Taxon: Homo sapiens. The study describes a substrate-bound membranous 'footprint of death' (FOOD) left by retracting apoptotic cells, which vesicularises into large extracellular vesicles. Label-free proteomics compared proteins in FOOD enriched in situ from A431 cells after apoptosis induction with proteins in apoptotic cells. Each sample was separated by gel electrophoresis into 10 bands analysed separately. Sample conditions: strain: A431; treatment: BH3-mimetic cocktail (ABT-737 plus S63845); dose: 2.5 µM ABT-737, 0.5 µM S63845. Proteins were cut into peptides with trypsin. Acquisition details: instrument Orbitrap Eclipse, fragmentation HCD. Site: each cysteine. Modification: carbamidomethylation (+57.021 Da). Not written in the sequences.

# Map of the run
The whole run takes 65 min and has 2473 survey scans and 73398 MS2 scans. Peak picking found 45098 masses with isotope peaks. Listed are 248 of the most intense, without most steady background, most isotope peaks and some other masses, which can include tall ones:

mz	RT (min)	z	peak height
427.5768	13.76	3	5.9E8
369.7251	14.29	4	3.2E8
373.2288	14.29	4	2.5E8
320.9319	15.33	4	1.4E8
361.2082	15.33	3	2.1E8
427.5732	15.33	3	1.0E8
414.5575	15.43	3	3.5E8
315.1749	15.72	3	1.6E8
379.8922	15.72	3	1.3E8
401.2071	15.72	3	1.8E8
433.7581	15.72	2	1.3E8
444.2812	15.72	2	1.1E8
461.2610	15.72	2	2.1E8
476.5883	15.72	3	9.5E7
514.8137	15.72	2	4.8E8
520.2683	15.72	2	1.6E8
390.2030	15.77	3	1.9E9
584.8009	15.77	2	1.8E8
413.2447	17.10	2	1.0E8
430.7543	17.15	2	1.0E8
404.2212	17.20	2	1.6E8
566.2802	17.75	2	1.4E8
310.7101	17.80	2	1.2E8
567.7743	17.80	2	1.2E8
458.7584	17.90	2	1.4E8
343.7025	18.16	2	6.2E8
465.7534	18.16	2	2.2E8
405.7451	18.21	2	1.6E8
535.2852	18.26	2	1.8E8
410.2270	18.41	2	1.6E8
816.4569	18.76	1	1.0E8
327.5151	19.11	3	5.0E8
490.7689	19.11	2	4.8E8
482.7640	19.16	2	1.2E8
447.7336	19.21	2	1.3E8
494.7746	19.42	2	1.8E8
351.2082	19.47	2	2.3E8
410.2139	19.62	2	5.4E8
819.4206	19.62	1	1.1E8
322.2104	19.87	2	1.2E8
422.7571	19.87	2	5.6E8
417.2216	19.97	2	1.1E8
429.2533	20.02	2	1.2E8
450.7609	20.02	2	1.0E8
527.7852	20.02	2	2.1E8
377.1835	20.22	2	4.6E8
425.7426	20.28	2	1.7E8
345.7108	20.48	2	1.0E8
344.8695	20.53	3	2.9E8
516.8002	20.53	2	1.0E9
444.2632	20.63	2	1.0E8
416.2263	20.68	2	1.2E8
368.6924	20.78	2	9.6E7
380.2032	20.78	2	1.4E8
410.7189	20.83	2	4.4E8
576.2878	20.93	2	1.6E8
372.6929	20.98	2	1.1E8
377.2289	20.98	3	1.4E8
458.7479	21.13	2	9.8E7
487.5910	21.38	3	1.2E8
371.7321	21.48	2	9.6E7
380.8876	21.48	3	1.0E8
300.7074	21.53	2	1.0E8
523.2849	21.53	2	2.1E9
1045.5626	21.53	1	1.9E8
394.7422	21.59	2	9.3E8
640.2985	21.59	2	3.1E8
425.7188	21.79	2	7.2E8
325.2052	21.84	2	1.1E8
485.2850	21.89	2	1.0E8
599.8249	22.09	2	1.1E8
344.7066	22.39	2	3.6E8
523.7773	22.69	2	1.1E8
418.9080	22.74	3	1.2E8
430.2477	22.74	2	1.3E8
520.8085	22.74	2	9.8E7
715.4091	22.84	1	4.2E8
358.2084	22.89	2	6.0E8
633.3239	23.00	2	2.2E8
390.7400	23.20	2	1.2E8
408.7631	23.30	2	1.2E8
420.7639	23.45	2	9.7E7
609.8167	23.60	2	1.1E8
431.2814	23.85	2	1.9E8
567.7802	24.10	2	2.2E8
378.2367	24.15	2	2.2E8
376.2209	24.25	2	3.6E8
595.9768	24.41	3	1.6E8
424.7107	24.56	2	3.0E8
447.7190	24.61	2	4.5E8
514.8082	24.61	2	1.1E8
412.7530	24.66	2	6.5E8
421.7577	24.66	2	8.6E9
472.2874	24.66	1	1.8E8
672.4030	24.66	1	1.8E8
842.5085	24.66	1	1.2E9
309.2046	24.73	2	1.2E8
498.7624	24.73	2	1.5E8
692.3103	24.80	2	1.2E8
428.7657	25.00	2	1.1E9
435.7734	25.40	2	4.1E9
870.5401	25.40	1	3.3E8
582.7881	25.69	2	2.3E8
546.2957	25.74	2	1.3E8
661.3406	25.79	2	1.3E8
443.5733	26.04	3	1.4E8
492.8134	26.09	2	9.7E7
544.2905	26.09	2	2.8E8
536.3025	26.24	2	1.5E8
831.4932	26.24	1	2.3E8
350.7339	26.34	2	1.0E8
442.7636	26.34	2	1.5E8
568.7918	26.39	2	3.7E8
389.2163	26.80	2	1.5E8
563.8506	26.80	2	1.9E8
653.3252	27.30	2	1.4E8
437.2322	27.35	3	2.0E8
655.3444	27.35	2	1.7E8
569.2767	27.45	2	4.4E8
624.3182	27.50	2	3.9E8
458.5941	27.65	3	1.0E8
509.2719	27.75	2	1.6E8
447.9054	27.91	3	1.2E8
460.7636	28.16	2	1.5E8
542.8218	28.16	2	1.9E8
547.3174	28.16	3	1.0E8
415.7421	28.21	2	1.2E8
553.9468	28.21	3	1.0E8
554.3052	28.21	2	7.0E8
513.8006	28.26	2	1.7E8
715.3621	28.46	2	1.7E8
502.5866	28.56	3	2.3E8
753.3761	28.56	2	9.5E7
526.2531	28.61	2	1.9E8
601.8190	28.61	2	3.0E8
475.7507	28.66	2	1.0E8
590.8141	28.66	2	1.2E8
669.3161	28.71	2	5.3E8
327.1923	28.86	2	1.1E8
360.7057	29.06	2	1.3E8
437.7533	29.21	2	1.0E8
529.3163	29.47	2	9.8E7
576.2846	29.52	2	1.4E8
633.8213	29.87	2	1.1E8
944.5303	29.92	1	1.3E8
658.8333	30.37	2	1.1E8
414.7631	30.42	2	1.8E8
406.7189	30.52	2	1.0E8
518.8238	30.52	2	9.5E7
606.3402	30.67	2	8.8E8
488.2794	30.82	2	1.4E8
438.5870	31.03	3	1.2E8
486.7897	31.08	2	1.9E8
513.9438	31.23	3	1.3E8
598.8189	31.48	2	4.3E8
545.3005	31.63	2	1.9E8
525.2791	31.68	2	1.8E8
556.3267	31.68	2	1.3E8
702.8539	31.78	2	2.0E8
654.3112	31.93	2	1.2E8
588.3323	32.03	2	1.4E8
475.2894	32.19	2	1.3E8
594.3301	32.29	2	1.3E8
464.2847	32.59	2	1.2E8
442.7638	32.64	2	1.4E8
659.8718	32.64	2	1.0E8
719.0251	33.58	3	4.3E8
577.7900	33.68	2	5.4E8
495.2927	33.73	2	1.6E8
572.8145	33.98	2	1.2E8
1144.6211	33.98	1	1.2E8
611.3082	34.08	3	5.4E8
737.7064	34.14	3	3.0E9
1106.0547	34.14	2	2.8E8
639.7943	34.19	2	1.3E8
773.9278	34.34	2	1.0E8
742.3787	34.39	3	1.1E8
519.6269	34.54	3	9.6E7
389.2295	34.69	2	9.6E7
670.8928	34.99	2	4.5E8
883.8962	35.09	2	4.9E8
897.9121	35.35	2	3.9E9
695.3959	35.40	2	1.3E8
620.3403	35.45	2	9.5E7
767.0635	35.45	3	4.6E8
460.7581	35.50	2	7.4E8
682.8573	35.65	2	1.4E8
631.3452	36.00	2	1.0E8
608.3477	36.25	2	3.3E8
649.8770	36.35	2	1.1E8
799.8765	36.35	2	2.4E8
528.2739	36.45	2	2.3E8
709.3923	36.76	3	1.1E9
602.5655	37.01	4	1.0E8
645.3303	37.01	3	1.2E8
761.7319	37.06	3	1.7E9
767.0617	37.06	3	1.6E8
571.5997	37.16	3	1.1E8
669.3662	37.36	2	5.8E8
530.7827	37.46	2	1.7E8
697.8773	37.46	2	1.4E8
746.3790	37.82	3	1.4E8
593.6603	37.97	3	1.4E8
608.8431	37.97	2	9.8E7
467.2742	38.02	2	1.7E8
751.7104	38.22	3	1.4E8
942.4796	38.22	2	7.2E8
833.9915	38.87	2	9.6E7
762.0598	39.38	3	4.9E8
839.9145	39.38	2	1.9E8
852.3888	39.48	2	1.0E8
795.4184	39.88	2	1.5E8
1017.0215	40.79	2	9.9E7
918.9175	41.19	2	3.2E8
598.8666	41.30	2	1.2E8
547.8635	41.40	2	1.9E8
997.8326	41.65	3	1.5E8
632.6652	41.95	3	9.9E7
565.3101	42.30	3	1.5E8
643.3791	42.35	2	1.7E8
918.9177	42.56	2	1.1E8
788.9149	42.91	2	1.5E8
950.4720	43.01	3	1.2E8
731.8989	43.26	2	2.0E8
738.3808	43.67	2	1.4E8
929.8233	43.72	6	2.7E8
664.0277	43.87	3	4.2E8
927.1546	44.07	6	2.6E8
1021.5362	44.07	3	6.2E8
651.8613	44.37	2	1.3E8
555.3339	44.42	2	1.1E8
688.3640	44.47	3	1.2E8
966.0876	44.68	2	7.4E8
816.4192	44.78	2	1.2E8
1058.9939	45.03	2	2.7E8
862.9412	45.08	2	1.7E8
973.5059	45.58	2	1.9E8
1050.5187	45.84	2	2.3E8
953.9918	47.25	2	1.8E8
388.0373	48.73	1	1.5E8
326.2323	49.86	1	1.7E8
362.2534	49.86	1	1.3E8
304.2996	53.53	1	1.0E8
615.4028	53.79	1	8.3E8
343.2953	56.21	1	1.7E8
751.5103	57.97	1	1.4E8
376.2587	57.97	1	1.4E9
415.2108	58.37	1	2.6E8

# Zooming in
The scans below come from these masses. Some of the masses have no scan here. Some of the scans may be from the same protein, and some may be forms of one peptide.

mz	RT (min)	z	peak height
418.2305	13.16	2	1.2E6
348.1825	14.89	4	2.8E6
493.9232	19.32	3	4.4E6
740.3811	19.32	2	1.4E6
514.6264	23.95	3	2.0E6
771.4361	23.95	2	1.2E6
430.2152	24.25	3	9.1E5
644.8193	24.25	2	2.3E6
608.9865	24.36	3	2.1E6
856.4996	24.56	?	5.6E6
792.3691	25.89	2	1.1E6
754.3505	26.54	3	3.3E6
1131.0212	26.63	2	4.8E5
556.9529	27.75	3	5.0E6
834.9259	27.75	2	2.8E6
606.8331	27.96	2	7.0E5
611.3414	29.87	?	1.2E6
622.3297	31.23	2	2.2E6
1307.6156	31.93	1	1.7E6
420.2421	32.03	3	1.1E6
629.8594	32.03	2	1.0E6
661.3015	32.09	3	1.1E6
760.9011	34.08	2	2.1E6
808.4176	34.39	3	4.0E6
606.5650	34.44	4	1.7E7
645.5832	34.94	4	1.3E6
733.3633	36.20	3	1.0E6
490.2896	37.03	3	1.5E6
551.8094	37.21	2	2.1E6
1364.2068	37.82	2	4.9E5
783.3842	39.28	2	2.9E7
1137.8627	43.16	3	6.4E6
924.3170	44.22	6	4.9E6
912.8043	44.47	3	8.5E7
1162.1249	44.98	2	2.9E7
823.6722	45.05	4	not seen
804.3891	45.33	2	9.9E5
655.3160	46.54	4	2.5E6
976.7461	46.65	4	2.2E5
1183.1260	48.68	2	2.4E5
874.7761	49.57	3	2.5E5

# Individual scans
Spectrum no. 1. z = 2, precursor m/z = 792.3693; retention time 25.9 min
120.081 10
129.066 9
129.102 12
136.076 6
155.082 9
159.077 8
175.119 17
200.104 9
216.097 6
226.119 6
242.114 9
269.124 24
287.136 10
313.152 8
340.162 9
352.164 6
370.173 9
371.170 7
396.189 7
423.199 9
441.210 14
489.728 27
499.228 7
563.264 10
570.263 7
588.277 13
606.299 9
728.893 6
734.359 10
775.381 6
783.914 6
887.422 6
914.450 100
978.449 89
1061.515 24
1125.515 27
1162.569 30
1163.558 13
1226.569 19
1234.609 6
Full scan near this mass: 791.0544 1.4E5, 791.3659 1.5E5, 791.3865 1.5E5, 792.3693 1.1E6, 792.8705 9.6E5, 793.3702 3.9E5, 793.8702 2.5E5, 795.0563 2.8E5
Best candidate: AGASATFPM(ox)QCSALR, probability 0.90; alternatively AGASATFP(ox)MQCSALR, probability 0.05
From: Eukaryotic translation initiation factor 5A-1 (EIF5A, P63241) (or a close relative)
Ions assigned for the leading candidate: y1 175.119 | y6 734.359 | y7^2 441.210 | y8^2 489.728 | y9 1125.515 | y9^2 563.264 | y10 1226.569 | b2 129.066 | b3 200.104 | b4 287.136 | b7 606.299 | b10 978.449 | y8-CH4SO 914.450 | y9-CH4SO 1061.515 | y10-CH4SO 1162.569 | b4-H2O 269.124 | b5-H2O 340.162 | b7-H2O 588.277 | internal AS 159.077 | internal GAS 216.097 | F immonium 120.081

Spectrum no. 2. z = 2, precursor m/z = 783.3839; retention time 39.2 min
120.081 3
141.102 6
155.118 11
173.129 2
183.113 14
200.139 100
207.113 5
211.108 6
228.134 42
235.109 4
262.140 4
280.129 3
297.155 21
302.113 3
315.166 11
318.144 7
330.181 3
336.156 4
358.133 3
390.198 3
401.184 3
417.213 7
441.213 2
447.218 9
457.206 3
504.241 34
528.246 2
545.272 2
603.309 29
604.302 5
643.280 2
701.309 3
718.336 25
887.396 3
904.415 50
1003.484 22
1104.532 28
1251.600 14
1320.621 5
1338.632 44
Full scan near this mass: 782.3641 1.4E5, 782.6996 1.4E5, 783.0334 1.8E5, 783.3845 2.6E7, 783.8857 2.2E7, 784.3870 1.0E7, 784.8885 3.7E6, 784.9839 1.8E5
Best candidate: NISFTVWDVGGQDK, probability 0.99
From: ADP-ribosylation factor 1 (ARF1, P84077) (or a close relative)
Ions assigned: y2 262.140 | y3 390.198 | y4 447.218 | y5 504.241 | y6 603.309 | y7 718.336 | y8 904.415 | y9 1003.484 | y10 1104.532 | y11 1251.600 | y12 1338.632 | b2 228.134 | b3 315.166 | y7-NH3 701.309 | y8-NH3 887.396 | y12-H2O 1320.621 | b2-NH3 211.108 | b3-H2O 297.155 | b5-H2O 545.272 | a2 200.139 | internal SF-CO 207.113 | internal SF 235.109 | internal WD 302.113 | internal SFT-H2O 318.144 | internal SFT 336.156 | internal GGQD 358.133 | internal VWD 401.184 | F immonium 120.081

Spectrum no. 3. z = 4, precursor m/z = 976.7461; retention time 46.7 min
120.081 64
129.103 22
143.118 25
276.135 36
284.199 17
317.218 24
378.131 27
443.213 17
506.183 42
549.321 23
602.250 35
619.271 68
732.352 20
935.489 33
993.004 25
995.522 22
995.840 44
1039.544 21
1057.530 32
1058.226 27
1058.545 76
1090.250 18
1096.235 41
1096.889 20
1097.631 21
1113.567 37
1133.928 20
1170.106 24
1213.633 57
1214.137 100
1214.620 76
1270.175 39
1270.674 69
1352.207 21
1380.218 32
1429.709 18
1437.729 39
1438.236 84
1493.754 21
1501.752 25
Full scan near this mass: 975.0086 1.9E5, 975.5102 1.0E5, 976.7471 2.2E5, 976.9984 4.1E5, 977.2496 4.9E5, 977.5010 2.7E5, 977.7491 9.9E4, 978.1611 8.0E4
Best candidate: N(deam)DFQLIGIQDGYLSLLQDSGEVREDLRLPEGDLGK, probability 0.85
From: Eukaryotic translation initiation factor 5A-1 (EIF5A, P63241)
Ions assigned: y3 317.218 | y10 1097.631 | y10^2 549.321 | y17^2 935.489 | y18^2 993.004 | y20^2 1113.567 | y21^2 1170.106 | y22^2 1213.633 | y23^2 1270.175 | y25^2 1380.218 | y26^2 1437.729 | y27^2 1501.752 | y29^3 1058.226 | b3 378.131 | b4 506.183 | b5 619.271 | b6 732.352 | b29^3 1096.235 | y1-H2O 129.103 | b5-NH3 602.250 | internal FQ 276.135 | internal LIG 284.199 | F immonium 120.081 | y22^2 isotope 1214.137 | y23^2 isotope 1270.674 | y26^2 isotope 1438.236

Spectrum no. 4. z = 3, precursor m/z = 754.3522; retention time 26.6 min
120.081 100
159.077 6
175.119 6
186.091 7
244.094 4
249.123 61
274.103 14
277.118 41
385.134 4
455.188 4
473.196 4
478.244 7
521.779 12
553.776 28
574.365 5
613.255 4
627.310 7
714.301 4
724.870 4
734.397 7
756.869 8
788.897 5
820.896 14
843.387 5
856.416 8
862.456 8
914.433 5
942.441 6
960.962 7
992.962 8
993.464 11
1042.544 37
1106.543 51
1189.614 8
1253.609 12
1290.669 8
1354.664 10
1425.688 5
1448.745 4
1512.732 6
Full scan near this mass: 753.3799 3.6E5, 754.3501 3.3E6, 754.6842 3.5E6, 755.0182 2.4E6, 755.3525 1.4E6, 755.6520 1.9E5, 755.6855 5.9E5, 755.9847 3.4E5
Best candidate: FETGDAGASATFPM(ox)QCSALRK, probability 0.98
From: Eukaryotic translation initiation factor 5A-1 (EIF5A, P63241) (or a close relative)
Ions assigned: y5 574.365 | y6 734.397 | y7 862.456 | y9 1106.543 | y9^2 553.776 | y10 1253.609 | y10^2 627.310 | y11 1354.664 | y12 1425.688 | y13 1512.732 | y13^2 756.869 | y15^2 820.896 | y16^2 856.416 | y18^2 942.441 | y19^2 992.962 | b2 277.118 | y9-CH4SO 1042.544 | y9-CH4SO^2 521.779 | y10-CH4SO 1189.614 | y11-CH4SO 1290.669 | y13-CH4SO^2 724.870 | y15-CH4SO^2 788.897 | y19-CH4SO^2 960.962 | a2 249.123 | internal TG 159.077 | internal GDA 244.094 | internal TGD 274.103 | F immonium 120.081 | y19^2 isotope 993.464

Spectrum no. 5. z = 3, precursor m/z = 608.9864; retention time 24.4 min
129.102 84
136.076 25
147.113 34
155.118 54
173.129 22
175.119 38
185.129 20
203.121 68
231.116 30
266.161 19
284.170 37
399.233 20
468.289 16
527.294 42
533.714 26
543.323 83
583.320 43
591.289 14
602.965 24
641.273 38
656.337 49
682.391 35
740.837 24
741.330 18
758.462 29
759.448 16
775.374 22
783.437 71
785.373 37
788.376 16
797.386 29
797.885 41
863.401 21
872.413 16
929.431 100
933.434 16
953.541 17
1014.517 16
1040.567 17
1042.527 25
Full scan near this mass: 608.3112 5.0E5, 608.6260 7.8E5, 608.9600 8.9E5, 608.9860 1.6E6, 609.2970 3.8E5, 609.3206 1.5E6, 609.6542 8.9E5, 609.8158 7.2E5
Best candidate: RELQEESGLTVDALHK, probability 0.99
From: Oxidized purine nucleoside triphosphate hydrolase (NUDT1, P36639)
Ions assigned: y1 147.113 | y2 284.170 | y4 468.289 | y5 583.320 | y6 682.391 | y7 783.437 | y9 953.541 | y10 1040.567 | b3 399.233 | b4 527.294 | b5 656.337 | b6 785.373 | b7 872.413 | b8 929.431 | b9 1042.527 | y1-H2O 129.102 | y2-H2O 266.161 | a9 1014.517 | internal AL 185.129

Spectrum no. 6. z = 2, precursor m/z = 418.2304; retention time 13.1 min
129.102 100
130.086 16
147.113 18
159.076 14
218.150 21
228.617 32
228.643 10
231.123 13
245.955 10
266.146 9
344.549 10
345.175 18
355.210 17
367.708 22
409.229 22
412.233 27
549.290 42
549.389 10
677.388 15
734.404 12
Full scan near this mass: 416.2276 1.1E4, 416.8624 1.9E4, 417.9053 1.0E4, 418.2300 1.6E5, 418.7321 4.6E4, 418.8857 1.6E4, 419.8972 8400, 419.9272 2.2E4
Best candidate: TGKHGHAK, probability 0.99
From: Eukaryotic translation initiation factor 5A-1 (EIF5A, P63241) (or a close relative)
Ions assigned: y1 147.113 | y2 218.150 | y3 355.210 | y4 412.233 | y5 549.290 | y6 677.388 | y7 734.404 | y7^2 367.708 | b2 159.076 | b7^2 345.175 | y1-H2O 129.102 | y1-NH3 130.086 | parent-H2O^2 409.229

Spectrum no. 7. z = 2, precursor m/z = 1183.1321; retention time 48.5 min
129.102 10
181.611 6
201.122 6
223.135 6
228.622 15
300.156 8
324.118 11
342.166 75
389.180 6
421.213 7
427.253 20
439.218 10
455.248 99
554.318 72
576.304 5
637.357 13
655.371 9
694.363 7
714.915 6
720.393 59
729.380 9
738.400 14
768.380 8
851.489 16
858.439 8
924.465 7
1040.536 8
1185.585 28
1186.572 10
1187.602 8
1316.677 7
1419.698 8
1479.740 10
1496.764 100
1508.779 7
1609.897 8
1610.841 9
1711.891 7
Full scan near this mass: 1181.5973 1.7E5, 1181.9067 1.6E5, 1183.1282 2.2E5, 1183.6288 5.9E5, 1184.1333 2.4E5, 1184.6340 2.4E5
Best candidate: (ac)-LGEIVTTIPTIGFNVETVEYK, probability 0.40
From: ADP-ribosylation factor 1 (ARF1, P84077) (or a close relative), if the peptide is right
Ions assigned: y3 439.218 | y6 768.380 | y10 1185.585 | y13 1496.764 | b3 342.166 | b4 455.248 | b5 554.318 | b6 655.371 | y1-H2O 129.102 | y3-H2O 421.213 | y13-NH3 1479.740 | b6-H2O 637.357 | b7-H2O 738.400 | b8-H2O 851.489 | a4 427.253 | internal VT 201.122 | internal GEI 300.156

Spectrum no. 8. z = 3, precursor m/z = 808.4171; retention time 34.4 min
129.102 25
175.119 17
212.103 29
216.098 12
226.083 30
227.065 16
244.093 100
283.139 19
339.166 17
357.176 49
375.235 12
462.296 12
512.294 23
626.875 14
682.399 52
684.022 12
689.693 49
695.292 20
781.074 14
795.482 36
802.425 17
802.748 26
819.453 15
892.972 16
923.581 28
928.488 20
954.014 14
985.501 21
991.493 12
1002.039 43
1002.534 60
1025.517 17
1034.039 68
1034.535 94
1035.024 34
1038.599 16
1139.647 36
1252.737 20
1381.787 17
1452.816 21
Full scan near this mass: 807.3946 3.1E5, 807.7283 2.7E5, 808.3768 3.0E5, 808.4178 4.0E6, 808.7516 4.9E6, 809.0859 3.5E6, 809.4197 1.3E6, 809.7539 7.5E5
Best candidate: QDLPNAM(ox)NAAEITDKLGLHSLR, probability 0.99
From: ADP-ribosylation factor 1 (ARF1, P84077) (or a close relative)
Ions assigned: y1 175.119 | y3 375.235 | y4 512.294 | y6 682.399 | y7 795.482 | y8 923.581 | y8^2 462.296 | y9 1038.599 | y10 1139.647 | y11 1252.737 | y11^2 626.875 | y12 1381.787 | y13 1452.816 | y15^2 819.453 | y16^2 892.972 | y17^2 928.488 | y18^2 985.501 | y19^2 1034.039 | y19^3 689.693 | b2 244.093 | b3 357.176 | y19-CH4SO^2 1002.039 | y19-NH3^2 1025.517 | b2-H2O 226.083 | b2-NH3 227.065 | b3-H2O 339.166 | a2 216.098 | parent-NH3^3 802.748 | internal PN 212.103 | internal PNA 283.139 | y19-CH4SO^2 isotope 1002.534 | y19^2 isotope 1034.535

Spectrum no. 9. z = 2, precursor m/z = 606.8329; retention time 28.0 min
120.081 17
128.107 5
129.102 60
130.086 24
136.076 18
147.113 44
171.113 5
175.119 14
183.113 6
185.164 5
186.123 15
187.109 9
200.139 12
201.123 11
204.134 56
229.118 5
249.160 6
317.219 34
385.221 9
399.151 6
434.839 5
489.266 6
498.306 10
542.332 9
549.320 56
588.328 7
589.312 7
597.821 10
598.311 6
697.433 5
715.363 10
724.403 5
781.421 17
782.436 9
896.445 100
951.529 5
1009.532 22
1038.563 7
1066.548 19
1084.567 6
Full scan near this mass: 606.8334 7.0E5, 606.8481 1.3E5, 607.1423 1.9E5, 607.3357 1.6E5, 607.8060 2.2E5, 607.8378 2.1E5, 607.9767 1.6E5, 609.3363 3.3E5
Best candidate: DLRLPEGDLGK, probability 0.99
From: Eukaryotic translation initiation factor 5A-1 (EIF5A, P63241) (or a close relative)
Ions assigned: y1 147.113 | y2 204.134 | y3 317.219 | y5 489.266 | y7 715.363 | y10^2 549.320 | b2 229.118 | b3 385.221 | b4 498.306 | b6 724.403 | b7 781.421 | b8 896.445 | b9 1009.532 | b10 1066.548 | y1-H2O 129.102 | y1-NH3 130.086 | y2-H2O 186.123 | y2-NH3 187.109 | a2 201.123 | a10 1038.563 | parent-H2O^2 597.821 | internal LG 171.113 | internal PEGD 399.151

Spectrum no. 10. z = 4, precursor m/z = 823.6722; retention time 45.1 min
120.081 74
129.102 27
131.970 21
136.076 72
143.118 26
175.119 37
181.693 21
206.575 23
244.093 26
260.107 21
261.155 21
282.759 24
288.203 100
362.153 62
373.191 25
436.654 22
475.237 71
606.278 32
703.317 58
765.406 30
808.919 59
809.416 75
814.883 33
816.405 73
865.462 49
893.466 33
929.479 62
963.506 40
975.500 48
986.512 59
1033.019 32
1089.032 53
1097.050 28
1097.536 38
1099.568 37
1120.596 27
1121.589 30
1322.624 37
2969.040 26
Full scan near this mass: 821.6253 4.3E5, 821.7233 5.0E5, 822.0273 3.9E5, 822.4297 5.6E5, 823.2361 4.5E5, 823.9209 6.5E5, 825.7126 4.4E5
Best candidate: (ac)-RNDFQLIGIQDGYLSLLQDSGEVREDLR, probability 0.30
From: Eukaryotic translation initiation factor 5A-1 (EIF5A, P63241), if the peptide is right
Ions assigned: y1 175.119 | y2 288.203 | y13^2 765.406 | y14^2 808.919 | y15^2 865.462 | y17^2 975.500 | y18^2 1033.019 | y19^2 1097.050 | b5 703.317 | b6 816.405 | b7 929.479 | b8 986.512 | internal QD 244.093 | F immonium 120.081 | Y immonium 136.076 | y14^2 isotope 809.416

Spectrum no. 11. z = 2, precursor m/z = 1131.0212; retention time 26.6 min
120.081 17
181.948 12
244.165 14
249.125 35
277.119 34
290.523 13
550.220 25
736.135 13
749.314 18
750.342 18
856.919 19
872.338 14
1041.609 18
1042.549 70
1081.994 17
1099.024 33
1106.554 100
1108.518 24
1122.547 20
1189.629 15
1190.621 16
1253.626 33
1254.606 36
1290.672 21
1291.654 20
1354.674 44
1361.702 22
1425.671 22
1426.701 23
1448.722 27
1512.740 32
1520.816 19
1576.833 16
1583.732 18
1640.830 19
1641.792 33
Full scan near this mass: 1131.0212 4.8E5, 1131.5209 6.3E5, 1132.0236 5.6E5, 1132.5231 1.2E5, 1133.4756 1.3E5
The same neutral mass as scan 4, at another charge and at about the same time. Shared peaks include that scan's b2, y9, y10, y11 and y13.
Best candidate: FETGDAGASATFPM(ox)QCSALRK, probability 0.90
From: Eukaryotic translation initiation factor 5A-1 (EIF5A, P63241) (or a close relative)
Ions assigned: y9 1106.554 | y10 1253.626 | y11 1354.674 | y13 1512.740 | b2 277.119 | b5 550.220 | b8 749.314 | y9-CH4SO 1042.549 | y10-CH4SO 1189.629 | y11-CH4SO 1290.672 | y12-CH4SO 1361.702 | a2 249.125 | parent-CH4SO^2 1099.024 | F immonium 120.081

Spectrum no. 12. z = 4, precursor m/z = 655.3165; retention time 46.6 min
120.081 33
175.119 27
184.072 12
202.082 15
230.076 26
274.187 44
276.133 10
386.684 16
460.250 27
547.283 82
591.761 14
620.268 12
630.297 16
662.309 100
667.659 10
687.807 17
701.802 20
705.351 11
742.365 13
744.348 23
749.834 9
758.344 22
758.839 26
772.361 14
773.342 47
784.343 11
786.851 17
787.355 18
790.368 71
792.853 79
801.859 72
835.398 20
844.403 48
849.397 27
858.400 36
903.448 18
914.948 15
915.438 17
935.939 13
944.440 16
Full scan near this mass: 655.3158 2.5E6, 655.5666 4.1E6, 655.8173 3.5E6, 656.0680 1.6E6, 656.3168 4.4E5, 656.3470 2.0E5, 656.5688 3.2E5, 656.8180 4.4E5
Best candidate: NDFQLIGIQDGYLSLLQDSGEVR + a calcium ion in place of two protons (+37.947 Da) (site open), probability 0.40
From: Eukaryotic translation initiation factor 5A-1 (EIF5A, P63241), if the peptide is right
Ions assigned: y1 175.119 | y2 274.187 | y4 460.250 | y5 547.283 | y6 662.309 | y7 790.368 | y8 903.448 | y17^2 944.440 | b2 230.076 | y7-H2O 772.361 | y7-NH3 773.342 | y7-H2O^2 386.684 | y14-NH3^2 786.851 | a2 202.082 | internal FQ 276.133 | F immonium 120.081 | y14-NH3^2 isotope 787.355

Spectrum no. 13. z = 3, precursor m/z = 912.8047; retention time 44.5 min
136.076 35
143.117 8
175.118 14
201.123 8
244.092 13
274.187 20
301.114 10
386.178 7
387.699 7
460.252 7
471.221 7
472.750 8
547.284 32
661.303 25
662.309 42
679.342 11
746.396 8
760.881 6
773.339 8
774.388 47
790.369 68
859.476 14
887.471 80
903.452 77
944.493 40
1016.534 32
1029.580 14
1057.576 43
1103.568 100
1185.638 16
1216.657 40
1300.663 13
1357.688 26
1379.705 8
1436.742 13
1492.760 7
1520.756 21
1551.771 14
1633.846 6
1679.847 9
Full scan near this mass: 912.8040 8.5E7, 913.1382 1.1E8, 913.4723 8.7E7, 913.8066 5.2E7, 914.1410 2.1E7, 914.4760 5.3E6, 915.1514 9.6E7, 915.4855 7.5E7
Best candidate: RNDFQLIGIQDGYLSLLQDSGEVR, probability 0.99
From: Eukaryotic translation initiation factor 5A-1 (EIF5A, P63241)
Ions assigned: y1 175.118 | y2 274.187 | y4 460.252 | y5 547.284 | y6 662.309 | y7 790.369 | y8 903.452 | y9 1016.534 | y10 1103.568 | y11 1216.657 | y12 1379.705 | y13 1436.742 | y14 1551.771 | b3 386.178 | b5 661.303 | b6 774.388 | b6^2 387.699 | b7 887.471 | b8 944.493 | b8^2 472.750 | b9 1057.576 | b10 1185.638 | b11 1300.663 | b12 1357.688 | b12^2 679.342 | b13 1520.756 | b13^2 760.881 | b14 1633.846 | y7-NH3 773.339 | a6 746.396 | a7 859.476 | a9 1029.580 | a13 1492.760 | internal LS 201.123 | internal QD 244.092 | internal QDG 301.114 | Y immonium 136.076

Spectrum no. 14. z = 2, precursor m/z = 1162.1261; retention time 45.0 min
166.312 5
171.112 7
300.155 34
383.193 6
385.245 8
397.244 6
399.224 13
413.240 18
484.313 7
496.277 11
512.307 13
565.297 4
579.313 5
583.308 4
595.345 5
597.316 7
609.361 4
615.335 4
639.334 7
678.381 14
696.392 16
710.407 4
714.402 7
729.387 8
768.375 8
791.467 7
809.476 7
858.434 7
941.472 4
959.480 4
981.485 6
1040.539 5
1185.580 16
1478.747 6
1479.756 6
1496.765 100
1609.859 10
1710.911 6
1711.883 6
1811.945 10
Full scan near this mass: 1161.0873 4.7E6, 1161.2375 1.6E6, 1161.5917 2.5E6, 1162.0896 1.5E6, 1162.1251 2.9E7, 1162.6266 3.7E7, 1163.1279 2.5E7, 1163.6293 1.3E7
Best candidate: LGEIVTTIPTIGFNVETVEYK, probability 0.99
From: ADP-ribosylation factor 1 (ARF1, P84077) (or a close relative)
Ions assigned: y5 639.334 | y6 768.375 | y8 981.485 | y10 1185.580 | y13 1496.765 | y14 1609.859 | y16 1811.945 | b2 171.112 | b3 300.155 | b4 413.240 | b5 512.307 | b7 714.402 | y13-H2O 1478.747 | b6-H2O 595.345 | b7-H2O 696.392 | b8-H2O 809.476 | a4 385.245 | a5 484.313 | internal GEIV 399.224 | y13-H2O isotope 1479.756

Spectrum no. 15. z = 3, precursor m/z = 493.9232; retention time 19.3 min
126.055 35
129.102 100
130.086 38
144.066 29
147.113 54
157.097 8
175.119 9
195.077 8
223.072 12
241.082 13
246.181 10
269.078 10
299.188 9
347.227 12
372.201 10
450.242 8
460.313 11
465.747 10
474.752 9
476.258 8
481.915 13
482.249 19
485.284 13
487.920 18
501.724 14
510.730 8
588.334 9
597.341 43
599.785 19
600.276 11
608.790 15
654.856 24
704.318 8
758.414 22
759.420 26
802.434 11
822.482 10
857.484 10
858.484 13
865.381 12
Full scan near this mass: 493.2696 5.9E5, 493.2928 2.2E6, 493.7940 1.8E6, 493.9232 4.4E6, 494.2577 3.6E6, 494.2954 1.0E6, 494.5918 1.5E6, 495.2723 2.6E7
Best candidate: (ac)-EDSQRPGAHLTVK, probability 0.80
From: Heterogeneous nuclear ribonucleoprotein A1 (HNRNPA1, P09651) (or a close relative), if the peptide is right
Ions assigned: y1 147.113 | y2 246.181 | y3 347.227 | y4 460.313 | y5^2 299.188 | y8 822.482 | y11^2 597.341 | y12^2 654.856 | b9^2 510.730 | y1-H2O 129.102 | y1-NH3 130.086 | y11-H2O^2 588.334 | b2-H2O 269.078 | b8-H2O 865.381 | b9-H2O^2 501.724 | b11-H2O^2 608.790 | a1 144.066 | parent-H2O^3 487.920 | internal SQR 372.201 | internal PGAHL 476.258

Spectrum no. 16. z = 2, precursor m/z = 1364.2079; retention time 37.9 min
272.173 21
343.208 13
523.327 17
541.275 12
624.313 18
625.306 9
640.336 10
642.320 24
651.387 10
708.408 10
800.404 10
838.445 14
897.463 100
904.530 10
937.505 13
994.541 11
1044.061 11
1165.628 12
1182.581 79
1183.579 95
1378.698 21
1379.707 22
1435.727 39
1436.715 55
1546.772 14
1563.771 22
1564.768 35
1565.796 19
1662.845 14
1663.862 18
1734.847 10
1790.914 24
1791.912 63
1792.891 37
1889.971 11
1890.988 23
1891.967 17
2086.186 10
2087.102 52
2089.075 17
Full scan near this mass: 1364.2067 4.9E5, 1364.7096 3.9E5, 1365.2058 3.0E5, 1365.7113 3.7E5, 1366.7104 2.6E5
Best candidate: AVQGGGATPVVGAVQGPVPGMPPMTQAPR, probability 0.99
From: U1 small nuclear ribonucleoprotein A (SNRPA, P09012)
Ions assigned: y2 272.173 | y3 343.208 | y7 800.404 | y8 897.463 | y11 1182.581 | y13 1378.698 | y14 1435.727 | y15 1563.771 | y16 1662.845 | y18 1790.914 | y19 1889.971 | b7 541.275 | b8 642.320 | b10 838.445 | b11 937.505 | b12 994.541 | y15-NH3 1546.772 | b8-H2O 624.313 | b8-NH3 625.306 | internal PVVGAV 523.327 | y11 isotope 1183.579 | y13 isotope 1379.707 | y15 isotope 1564.768 | y16 isotope 1663.862 | y19 isotope 1890.988

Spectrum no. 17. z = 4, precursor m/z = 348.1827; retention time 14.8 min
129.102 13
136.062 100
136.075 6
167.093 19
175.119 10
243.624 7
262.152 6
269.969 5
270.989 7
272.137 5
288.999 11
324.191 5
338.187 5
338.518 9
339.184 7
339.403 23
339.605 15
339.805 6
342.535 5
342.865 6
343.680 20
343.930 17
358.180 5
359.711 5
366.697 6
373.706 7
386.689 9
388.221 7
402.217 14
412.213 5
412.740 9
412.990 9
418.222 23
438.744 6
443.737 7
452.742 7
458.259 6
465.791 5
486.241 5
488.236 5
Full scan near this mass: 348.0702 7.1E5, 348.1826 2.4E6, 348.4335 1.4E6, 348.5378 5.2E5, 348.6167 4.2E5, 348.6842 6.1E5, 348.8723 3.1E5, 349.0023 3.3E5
Best candidate: EWQSLAGSPSSKL, probability 0.60
From: Peroxisomal bifunctional enzyme (EHHADH, Q08426), if the peptide is right
Ions assigned: y7^2 338.187 | y8^2 373.706 | parent-H2O^4 343.680 | parent-NH3^4 343.930

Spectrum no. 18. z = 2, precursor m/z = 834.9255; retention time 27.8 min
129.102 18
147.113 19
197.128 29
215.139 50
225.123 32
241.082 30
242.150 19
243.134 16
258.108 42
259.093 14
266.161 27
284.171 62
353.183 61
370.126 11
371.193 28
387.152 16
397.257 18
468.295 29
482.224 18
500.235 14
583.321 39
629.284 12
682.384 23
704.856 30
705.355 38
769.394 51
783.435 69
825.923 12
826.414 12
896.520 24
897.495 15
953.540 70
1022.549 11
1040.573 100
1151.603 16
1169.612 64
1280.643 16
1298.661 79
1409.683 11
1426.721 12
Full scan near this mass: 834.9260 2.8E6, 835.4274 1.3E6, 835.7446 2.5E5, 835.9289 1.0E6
Against scan 5, the neutral mass is about 156.10 Da lighter. Recurring here: that scan's y1, y2, y4, y5, y6, y7, y9 and y10. Moved by the same mass: that scan's b3 to 243.134 (b2 here), b4 to 371.193 (b3 here), b5 to 500.235 (b4 here), b6 to 629.284 (b5 here).
Best candidate: ELQEESGLTVDALHK, probability 0.99
From: Oxidized purine nucleoside triphosphate hydrolase (NUDT1, P36639)
Ions assigned: y1 147.113 | y2 284.171 | y3 397.257 | y4 468.295 | y5 583.321 | y6 682.384 | y7 783.435 | y8 896.520 | y9 953.540 | y10 1040.573 | y11 1169.612 | y12 1298.661 | y13 1426.721 | b2 243.134 | b3 371.193 | b4 500.235 | b5 629.284 | y1-H2O 129.102 | y2-H2O 266.161 | y11-H2O 1151.603 | y12-H2O 1280.643 | y13-NH3 1409.683 | y13-H2O^2 704.856 | y13-NH3^2 705.355 | b2-H2O 225.123 | b3-H2O 353.183 | b4-H2O 482.224 | a2 215.139 | parent-H2O^2 825.923 | parent-NH3^2 826.414 | internal EE-H2O 241.082 | internal LQ 242.150 | internal QE 258.108 | internal EE 259.093 | internal QEE 387.152

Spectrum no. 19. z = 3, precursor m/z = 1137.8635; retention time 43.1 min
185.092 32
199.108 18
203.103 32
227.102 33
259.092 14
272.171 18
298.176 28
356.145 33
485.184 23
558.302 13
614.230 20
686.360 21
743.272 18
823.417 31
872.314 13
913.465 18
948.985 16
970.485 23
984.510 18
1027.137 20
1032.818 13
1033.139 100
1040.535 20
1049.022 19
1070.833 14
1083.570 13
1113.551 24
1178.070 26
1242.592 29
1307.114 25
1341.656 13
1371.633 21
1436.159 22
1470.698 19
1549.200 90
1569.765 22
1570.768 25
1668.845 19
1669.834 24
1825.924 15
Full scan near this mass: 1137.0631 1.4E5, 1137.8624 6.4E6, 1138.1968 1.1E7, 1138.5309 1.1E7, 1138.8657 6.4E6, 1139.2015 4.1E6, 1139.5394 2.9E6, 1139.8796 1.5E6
Best candidate: TTIPEEEEEEEEAAGVVVEEELFHQQGTPR, probability 0.90
From: Lamin-B1 (LMNB1, P20700)
Ions assigned: y2 272.171 | y5 558.302 | y6 686.360 | y7 823.417 | y8 970.485 | y9 1083.570 | y11 1341.656 | y12 1470.698 | y13 1569.765 | y14 1668.845 | b2 203.103 | b2-H2O 185.092 | b3-H2O 298.176 | internal PEE 356.145 | internal PEEE 485.184 | internal PEEEE 614.230 | internal PEEEEE 743.272 | y13 isotope 1570.768

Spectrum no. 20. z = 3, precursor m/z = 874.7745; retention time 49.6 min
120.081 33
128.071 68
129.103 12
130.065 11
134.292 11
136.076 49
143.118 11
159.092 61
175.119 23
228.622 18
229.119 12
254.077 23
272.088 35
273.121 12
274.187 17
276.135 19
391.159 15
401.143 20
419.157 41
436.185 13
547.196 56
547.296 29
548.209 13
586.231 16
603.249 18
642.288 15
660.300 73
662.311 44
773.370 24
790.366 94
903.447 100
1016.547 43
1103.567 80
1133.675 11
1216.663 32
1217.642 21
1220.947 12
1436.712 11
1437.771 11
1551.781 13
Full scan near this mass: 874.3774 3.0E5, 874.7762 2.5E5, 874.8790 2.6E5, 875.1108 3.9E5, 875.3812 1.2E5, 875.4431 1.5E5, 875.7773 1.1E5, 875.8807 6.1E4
Relative to scan 13, this peptide measures about 114.09 Da lighter. Recurring here: that scan's y6, y7, y8, y9, y10, y11, y13 and y14. Shifted by that mass: that scan's b3 to 272.088 (b2 here), b6 to 660.300 (b5 here), b7 to 773.370 (b6 here).
Best candidate: (ac)-NDFQLIGIQDGYLSLLQDSGEVR, probability 0.85
From: Eukaryotic translation initiation factor 5A-1 (EIF5A, P63241)
Ions assigned: y1 175.119 | y2 274.187 | y6 662.311 | y7 790.366 | y8 903.447 | y9 1016.547 | y10 1103.567 | y11 1216.663 | y13 1436.712 | y14 1551.781 | b2 272.088 | b3 419.157 | b5 660.300 | b6 773.370 | b2-H2O 254.077 | b3-H2O 401.143 | b5-H2O 642.288 | a3 391.159 | internal EV 229.119 | internal FQ 276.135 | F immonium 120.081 | Y immonium 136.076

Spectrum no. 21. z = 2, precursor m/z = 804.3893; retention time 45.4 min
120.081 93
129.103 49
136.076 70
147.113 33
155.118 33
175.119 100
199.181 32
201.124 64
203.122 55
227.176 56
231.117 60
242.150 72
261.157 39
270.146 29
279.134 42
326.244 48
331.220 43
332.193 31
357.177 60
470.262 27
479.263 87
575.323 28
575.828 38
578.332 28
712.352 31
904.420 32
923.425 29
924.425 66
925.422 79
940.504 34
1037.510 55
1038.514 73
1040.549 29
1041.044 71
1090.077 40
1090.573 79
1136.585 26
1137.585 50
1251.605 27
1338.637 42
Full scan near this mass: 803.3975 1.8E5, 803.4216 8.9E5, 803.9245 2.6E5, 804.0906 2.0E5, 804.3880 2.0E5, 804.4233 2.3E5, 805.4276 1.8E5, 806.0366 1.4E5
Best candidate: (ac)-NISFTVWDVGGQDK, probability 0.40
From: ADP-ribosylation factor 1 (ARF1, P84077) (or a close relative), if the peptide is right
Ions assigned: y1 147.113 | y8 904.420 | y11 1251.605 | y12 1338.637 | b2 270.146 | b3 357.177 | y1-H2O 129.103 | a2 242.150 | F immonium 120.081

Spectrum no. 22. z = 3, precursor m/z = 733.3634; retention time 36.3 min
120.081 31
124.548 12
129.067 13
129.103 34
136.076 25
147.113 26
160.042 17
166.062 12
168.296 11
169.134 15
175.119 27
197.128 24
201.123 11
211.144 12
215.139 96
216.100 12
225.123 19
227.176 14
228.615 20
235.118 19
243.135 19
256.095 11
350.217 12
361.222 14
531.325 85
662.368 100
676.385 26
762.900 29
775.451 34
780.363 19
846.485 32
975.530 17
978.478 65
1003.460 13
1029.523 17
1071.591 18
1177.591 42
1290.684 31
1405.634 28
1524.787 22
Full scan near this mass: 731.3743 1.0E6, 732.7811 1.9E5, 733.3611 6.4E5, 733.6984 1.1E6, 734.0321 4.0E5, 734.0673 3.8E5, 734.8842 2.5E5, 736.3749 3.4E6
Best candidate: ELSENTPHLSDEALMGLSVR, probability 0.99
From: Transcription factor MafF (MAFF, Q9ULX9)
Ions assigned: y1 175.119 | y3 361.222 | y5 531.325 | y6 662.368 | y7 775.451 | y8 846.485 | y9 975.530 | y11 1177.591 | y12 1290.684 | y14 1524.787 | y14^2 762.900 | y18^2 978.478 | b2 243.135 | b2-H2O 225.123 | b13-H2O 1405.634 | a2 215.139 | internal LS 201.123 | internal NT 216.100 | internal PH 235.118

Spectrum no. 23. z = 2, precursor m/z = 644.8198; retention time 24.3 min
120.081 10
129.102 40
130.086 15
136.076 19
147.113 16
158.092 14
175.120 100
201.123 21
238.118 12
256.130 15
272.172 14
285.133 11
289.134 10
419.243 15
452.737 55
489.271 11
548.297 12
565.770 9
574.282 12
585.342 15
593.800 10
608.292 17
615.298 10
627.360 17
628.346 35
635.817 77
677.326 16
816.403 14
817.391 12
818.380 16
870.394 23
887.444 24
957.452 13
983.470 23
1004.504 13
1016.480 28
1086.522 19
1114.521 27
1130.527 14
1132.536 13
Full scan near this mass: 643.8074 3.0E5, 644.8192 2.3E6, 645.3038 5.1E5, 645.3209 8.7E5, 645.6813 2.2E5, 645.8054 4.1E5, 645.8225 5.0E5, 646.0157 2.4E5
Best candidate: (ac)-VNEAREELMR, probability 0.85
From: ADP-ribosylation factor 1 (ARF1, P84077) (or a close relative)
Ions assigned: y1 175.120 | y3 419.243 | y5 677.326 | y7^2 452.737 | y9^2 574.282 | b2 256.130 | b7 870.394 | b8 983.470 | b9 1114.521 | y1-NH3 158.092 | y2-NH3 289.134 | y6-NH3 816.403 | y7-NH3 887.444 | y8-NH3 1016.480 | y9-NH3 1130.527 | y9-NH3^2 565.770 | b2-H2O 238.118 | a9 1086.522 | parent-H2O^2 635.817

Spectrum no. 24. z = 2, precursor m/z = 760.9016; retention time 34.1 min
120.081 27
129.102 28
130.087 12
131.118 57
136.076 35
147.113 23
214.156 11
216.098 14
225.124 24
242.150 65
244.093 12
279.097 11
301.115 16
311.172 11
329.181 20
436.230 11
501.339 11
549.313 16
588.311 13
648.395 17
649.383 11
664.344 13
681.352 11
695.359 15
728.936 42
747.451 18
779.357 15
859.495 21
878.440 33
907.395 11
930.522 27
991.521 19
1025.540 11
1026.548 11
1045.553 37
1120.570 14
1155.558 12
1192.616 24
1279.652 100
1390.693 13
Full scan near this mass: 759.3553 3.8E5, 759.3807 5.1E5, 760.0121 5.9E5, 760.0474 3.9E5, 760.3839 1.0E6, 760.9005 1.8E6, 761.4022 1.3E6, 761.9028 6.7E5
Best candidate: IQSFDAETQQLLK, probability 0.99
From: MIF4G domain-containing protein (MIF4GD, A9UHW6)
Ions assigned: y1 147.113 | y4 501.339 | y7 859.495 | y8 930.522 | y9 1045.553 | y10 1192.616 | y11 1279.652 | b2 242.150 | b3 329.181 | y1-H2O 129.102 | y1-NH3 130.087 | y12-NH3 1390.693 | y12-H2O^2 695.359 | b2-NH3 225.124 | b3-H2O 311.172 | a2 214.156 | internal QS 216.098 | F immonium 120.081
Probable co-eluting peptide: GAHGIIVVYDVTDQESYANVK, 3+, precursor 760.05. Ions: b5 436.230 | b6 549.313 | y6 681.352 | b8 747.451 | b10 1025.540

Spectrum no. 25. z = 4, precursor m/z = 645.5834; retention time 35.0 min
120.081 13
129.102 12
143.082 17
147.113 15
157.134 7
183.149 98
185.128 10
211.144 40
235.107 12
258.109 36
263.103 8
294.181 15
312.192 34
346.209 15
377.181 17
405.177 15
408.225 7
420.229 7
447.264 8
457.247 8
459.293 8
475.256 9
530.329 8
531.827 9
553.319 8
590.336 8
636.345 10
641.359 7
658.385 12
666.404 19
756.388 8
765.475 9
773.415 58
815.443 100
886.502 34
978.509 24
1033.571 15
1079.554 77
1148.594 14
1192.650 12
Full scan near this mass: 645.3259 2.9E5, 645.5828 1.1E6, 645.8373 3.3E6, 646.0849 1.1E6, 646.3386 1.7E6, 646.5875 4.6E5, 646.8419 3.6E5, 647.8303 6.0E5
Best candidate: LAQPDSLSKEEEVDCLVLQLHR, probability 0.60; alternatively QEGDTFYIKTSTTVRTTEINFK, probability 0.10
From: MIF4G domain-containing protein (MIF4GD, A9UHW6), if the peptide is right
Ions assigned for the leading candidate: y4 553.319 | y5 666.404 | y6 765.475 | y19^3 756.388 | b2 185.128 | a2 157.134

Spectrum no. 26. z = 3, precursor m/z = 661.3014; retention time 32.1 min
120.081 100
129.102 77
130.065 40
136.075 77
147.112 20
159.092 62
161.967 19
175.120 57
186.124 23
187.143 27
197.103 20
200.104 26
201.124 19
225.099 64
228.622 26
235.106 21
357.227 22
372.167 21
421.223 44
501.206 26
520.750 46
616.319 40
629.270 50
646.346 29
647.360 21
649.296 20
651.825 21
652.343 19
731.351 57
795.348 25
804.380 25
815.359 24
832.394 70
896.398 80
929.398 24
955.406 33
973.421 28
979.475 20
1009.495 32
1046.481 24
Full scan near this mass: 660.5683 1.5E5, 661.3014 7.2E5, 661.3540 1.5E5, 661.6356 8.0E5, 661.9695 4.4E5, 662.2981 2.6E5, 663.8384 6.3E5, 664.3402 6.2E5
Best candidate: SHFEQWGTLTDCVVM(ox)R, probability 0.99
From: Heterogeneous nuclear ribonucleoprotein A1 (HNRNPA1, P09651) (or a close relative)
Ions assigned: y1 175.120 | y3 421.223 | y6 795.348 | y7 896.398 | b2 225.099 | b3 372.167 | b4 501.206 | b5 629.270 | b8 973.421 | y3-CH4SO 357.227 | y6-CH4SO 731.351 | y7-CH4SO 832.394 | b8-H2O 955.406 | a2 197.103 | F immonium 120.081 | W immonium 159.092

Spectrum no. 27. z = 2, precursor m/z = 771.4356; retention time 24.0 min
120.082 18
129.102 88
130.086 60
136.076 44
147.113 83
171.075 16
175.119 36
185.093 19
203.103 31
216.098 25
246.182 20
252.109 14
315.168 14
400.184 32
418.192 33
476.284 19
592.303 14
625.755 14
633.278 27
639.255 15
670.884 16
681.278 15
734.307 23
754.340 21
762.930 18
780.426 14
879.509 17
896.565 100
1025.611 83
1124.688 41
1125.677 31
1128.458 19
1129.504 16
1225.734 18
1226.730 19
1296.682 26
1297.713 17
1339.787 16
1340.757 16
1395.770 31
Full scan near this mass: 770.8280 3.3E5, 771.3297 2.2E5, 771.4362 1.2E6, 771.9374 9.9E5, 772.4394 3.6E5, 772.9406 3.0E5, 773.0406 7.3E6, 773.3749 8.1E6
Best candidate: TTNTVEPLRGNLVK, probability 0.99
From: Lymphocyte antigen 6D (LY6D, Q14210)
Ions assigned: y1 147.113 | y2 246.182 | y8 896.565 | y9 1025.611 | y10 1124.688 | y11 1225.734 | y12 1339.787 | b2 203.103 | b4 418.192 | b11^2 592.303 | b12 1296.682 | b13 1395.770 | y1-H2O 129.102 | y1-NH3 130.086 | b2-H2O 185.093 | b4-H2O 400.184 | parent-NH3^2 762.930 | internal TN 216.098 | internal NTV 315.168 | y11 isotope 1226.730

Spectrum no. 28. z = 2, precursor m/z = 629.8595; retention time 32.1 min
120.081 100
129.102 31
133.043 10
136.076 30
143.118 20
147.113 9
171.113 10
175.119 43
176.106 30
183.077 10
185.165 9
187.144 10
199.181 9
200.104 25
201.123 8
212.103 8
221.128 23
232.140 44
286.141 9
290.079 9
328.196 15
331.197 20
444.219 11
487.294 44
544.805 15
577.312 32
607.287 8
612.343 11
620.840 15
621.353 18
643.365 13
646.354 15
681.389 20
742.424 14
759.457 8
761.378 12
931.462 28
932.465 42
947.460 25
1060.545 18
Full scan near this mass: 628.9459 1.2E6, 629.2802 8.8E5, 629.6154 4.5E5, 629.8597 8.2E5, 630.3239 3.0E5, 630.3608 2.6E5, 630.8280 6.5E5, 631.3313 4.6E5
Best candidate: GLDTLVESIRR, probability 0.90
From: B-cell lymphoma/leukemia 10 (BCL10, O95999)
Ions assigned: y1 175.119 | y6 759.457 | y8^2 487.294 | y9^2 544.805 | b2 171.113 | b3 286.141 | y6-NH3 742.424 | a2 143.118 | parent-NH3^2 621.353

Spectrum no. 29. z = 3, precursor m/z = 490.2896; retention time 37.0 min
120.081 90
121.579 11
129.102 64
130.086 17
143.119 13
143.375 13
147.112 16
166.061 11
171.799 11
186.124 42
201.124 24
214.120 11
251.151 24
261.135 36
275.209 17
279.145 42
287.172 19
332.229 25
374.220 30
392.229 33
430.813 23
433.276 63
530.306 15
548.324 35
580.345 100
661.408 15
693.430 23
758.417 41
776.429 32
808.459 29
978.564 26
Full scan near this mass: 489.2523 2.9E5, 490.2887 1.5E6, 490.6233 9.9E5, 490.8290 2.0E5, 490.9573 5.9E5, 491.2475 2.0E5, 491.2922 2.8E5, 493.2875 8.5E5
Best candidate: (ac)-VHLVGIDIFTGKK, probability 0.90
From: Eukaryotic translation initiation factor 5A-1 (EIF5A, P63241) (or a close relative)
Ions assigned: y1 147.112 | y2 275.209 | y3 332.229 | y4 433.276 | y5 580.345 | y6 693.430 | y7 808.459 | y9 978.564 | b2 279.145 | b3 392.229 | b5 548.324 | b6 661.408 | b7 776.429 | y1-H2O 129.102 | y1-NH3 130.086 | b2-H2O 261.135 | b3-H2O 374.220 | b5-H2O 530.306 | b7-H2O 758.417 | a2 251.151 | internal GK 186.124 | internal TGK 287.172 | F immonium 120.081

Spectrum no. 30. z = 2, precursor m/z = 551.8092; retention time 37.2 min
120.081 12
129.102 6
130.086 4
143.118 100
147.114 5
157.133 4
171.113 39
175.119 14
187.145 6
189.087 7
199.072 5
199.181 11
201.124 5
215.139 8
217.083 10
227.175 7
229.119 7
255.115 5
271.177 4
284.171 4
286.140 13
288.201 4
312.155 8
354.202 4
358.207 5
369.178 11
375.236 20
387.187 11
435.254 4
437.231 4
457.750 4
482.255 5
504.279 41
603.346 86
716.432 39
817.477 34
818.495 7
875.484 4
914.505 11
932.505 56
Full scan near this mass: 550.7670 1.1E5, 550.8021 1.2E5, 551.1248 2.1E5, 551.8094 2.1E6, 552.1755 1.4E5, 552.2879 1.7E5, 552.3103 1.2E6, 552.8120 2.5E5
Compared with scan 28, the neutral mass is about 156.10 Da lighter. Shared peaks include scan 28's b2, b3 and y1. Moved by the same mass: scan 28's y6 to 603.346 (y5 here).
Best candidate: GLDTLVESIR, probability 0.99
From: B-cell lymphoma/leukemia 10 (BCL10, O95999)
Ions assigned: y1 175.119 | y2 288.201 | y3 375.236 | y4 504.279 | y5 603.346 | y6 716.432 | y7 817.477 | y8 932.505 | b2 171.113 | b3 286.140 | b4 387.187 | y2-NH3 271.177 | y3-NH3 358.207 | y8-H2O^2 457.750 | b4-H2O 369.178 | a2 143.118 | internal TL-CO 187.145 | internal DT-CO 189.087 | internal DT-H2O 199.072 | internal SI 201.124 | internal TL 215.139 | internal DT 217.083 | internal LD 229.119

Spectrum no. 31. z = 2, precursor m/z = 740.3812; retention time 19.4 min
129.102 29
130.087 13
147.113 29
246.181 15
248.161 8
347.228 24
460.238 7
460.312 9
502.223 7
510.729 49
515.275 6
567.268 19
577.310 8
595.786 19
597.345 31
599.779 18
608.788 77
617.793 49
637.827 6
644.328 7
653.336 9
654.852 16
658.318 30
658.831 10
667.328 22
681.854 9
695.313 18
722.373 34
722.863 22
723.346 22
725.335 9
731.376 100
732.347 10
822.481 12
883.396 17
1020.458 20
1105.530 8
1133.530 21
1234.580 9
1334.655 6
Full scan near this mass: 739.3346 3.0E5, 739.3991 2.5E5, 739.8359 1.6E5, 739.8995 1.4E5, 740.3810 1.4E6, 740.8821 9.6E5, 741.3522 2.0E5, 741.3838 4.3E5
Best candidate: (ac)-EDSQRPGAHLTVK, probability 0.90
From: Heterogeneous nuclear ribonucleoprotein A1 (HNRNPA1, P09651) (or a close relative)
Ions assigned: y1 147.113 | y2 246.181 | y3 347.228 | y4 460.312 | y8 822.481 | y11^2 597.345 | y12^2 654.852 | b8 883.396 | b9 1020.458 | b9^2 510.729 | b10 1133.530 | b10^2 567.268 | b11 1234.580 | b11^2 617.793 | b12^2 667.328 | y1-H2O 129.102 | y1-NH3 130.087 | b11-H2O^2 608.788 | b12-H2O^2 658.318 | a10 1105.530 | parent-H2O^2 731.376 | internal PGAHLT 577.310

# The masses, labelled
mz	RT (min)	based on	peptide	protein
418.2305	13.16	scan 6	TGKHGHAK	EIF5A (or a close relative)
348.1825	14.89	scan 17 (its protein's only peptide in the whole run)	EWQSLAGSPSSKL (uncertain)	EHHADH, if the peptide is right (rests on one peptide)
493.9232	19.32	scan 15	(ac)-EDSQRPGAHLTVK (uncertain)	HNRNPA1 (or a close relative), if the peptide is right
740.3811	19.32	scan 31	(ac)-EDSQRPGAHLTVK	HNRNPA1 (or a close relative)
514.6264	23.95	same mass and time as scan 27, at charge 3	TTNTVEPLRGNLVK	LY6D
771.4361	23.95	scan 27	TTNTVEPLRGNLVK	LY6D
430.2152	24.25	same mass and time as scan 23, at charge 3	(ac)-VNEAREELMR	ARF1 (or a close relative)
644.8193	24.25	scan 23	(ac)-VNEAREELMR	ARF1 (or a close relative)
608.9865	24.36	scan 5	RELQEESGLTVDALHK	NUDT1
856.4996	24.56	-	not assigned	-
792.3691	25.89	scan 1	AGASATFPM(ox)QCSALR (site uncertain)	EIF5A (or a close relative)
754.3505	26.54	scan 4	FETGDAGASATFPM(ox)QCSALRK	EIF5A (or a close relative)
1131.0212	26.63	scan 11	FETGDAGASATFPM(ox)QCSALRK	EIF5A (or a close relative)
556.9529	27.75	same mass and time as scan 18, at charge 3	ELQEESGLTVDALHK	NUDT1
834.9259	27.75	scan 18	ELQEESGLTVDALHK	NUDT1
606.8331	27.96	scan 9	DLRLPEGDLGK	EIF5A (or a close relative)
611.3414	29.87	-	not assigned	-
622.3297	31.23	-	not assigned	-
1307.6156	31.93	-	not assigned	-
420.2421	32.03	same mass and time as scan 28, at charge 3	GLDTLVESIRR	BCL10
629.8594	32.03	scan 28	GLDTLVESIRR	BCL10
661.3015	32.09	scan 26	SHFEQWGTLTDCVVM(ox)R	HNRNPA1 (or a close relative)
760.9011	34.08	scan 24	IQSFDAETQQLLK	MIF4GD
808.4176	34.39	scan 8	QDLPNAM(ox)NAAEITDKLGLHSLR	ARF1 (or a close relative)
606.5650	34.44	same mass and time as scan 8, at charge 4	QDLPNAM(ox)NAAEITDKLGLHSLR	ARF1 (or a close relative)
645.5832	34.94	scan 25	LAQPDSLSKEEEVDCLVLQLHR (uncertain)	MIF4GD, if the peptide is right
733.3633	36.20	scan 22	ELSENTPHLSDEALMGLSVR	MAFF
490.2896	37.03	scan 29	(ac)-VHLVGIDIFTGKK	EIF5A (or a close relative)
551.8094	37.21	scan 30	GLDTLVESIR	BCL10
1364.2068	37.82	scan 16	AVQGGGATPVVGAVQGPVPGMPPMTQAPR	SNRPA
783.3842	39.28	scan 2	NISFTVWDVGGQDK	ARF1 (or a close relative)
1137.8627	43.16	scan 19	TTIPEEEEEEEEAAGVVVEEELFHQQGTPR	LMNB1
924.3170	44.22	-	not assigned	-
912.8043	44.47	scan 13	RNDFQLIGIQDGYLSLLQDSGEVR	EIF5A
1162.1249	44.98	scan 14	LGEIVTTIPTIGFNVETVEYK	ARF1 (or a close relative)
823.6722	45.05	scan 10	(ac)-RNDFQLIGIQDGYLSLLQDSGEVREDLR (only a guess)	EIF5A, if the peptide is right
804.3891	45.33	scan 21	(ac)-NISFTVWDVGGQDK (only a guess)	ARF1 (or a close relative), if the peptide is right
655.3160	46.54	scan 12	NDFQLIGIQDGYLSLLQDSGEVR + a calcium ion in place of two protons (+37.947 Da) (site open) (only a guess)	EIF5A, if the peptide is right
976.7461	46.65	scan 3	N(deam)DFQLIGIQDGYLSLLQDSGEVREDLRLPEGDLGK	EIF5A
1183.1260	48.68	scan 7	(ac)-LGEIVTTIPTIGFNVETVEYK (only a guess)	ARF1 (or a close relative), if the peptide is right
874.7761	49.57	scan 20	(ac)-NDFQLIGIQDGYLSLLQDSGEVR	EIF5A

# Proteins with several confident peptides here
- Scans 1, 3, 4, 6, 9, 11, 13, 20 and 29: 8 peptides of Eukaryotic translation initiation factor 5A-1 (EIF5A, P63241). These scans cover residues 7-27, 48-68 and 86-121 of its 154 residues. 5 of the peptides could also come from a close relative. Scans 10 and 12 may belong here too.
- Scans 2, 8, 14 and 23: 4 peptides of ADP-ribosylation factor 1 (ARF1, P84077). These scans cover residues 39-73, 100-109 and 128-149 of its 181 residues. Each could also come from a close relative. Scans 7 and 21 may belong here too.
- Scans 5 and 18: 2 peptides of Oxidized purine nucleoside triphosphate hydrolase (NUDT1, P36639). These scans cover residues 51-66 of its 156 residues.
- Scans 26 and 31: 2 peptides of Heterogeneous nuclear ribonucleoprotein A1 (HNRNPA1, P09651). These scans cover residues 32-47 and 93-105 of its 372 residues. Each could also come from a close relative. Scan 15 may belong here too.
- Scans 28 and 30: 2 peptides of B-cell lymphoma/leukemia 10 (BCL10, O95999). These scans cover residues 78-88 of its 233 residues.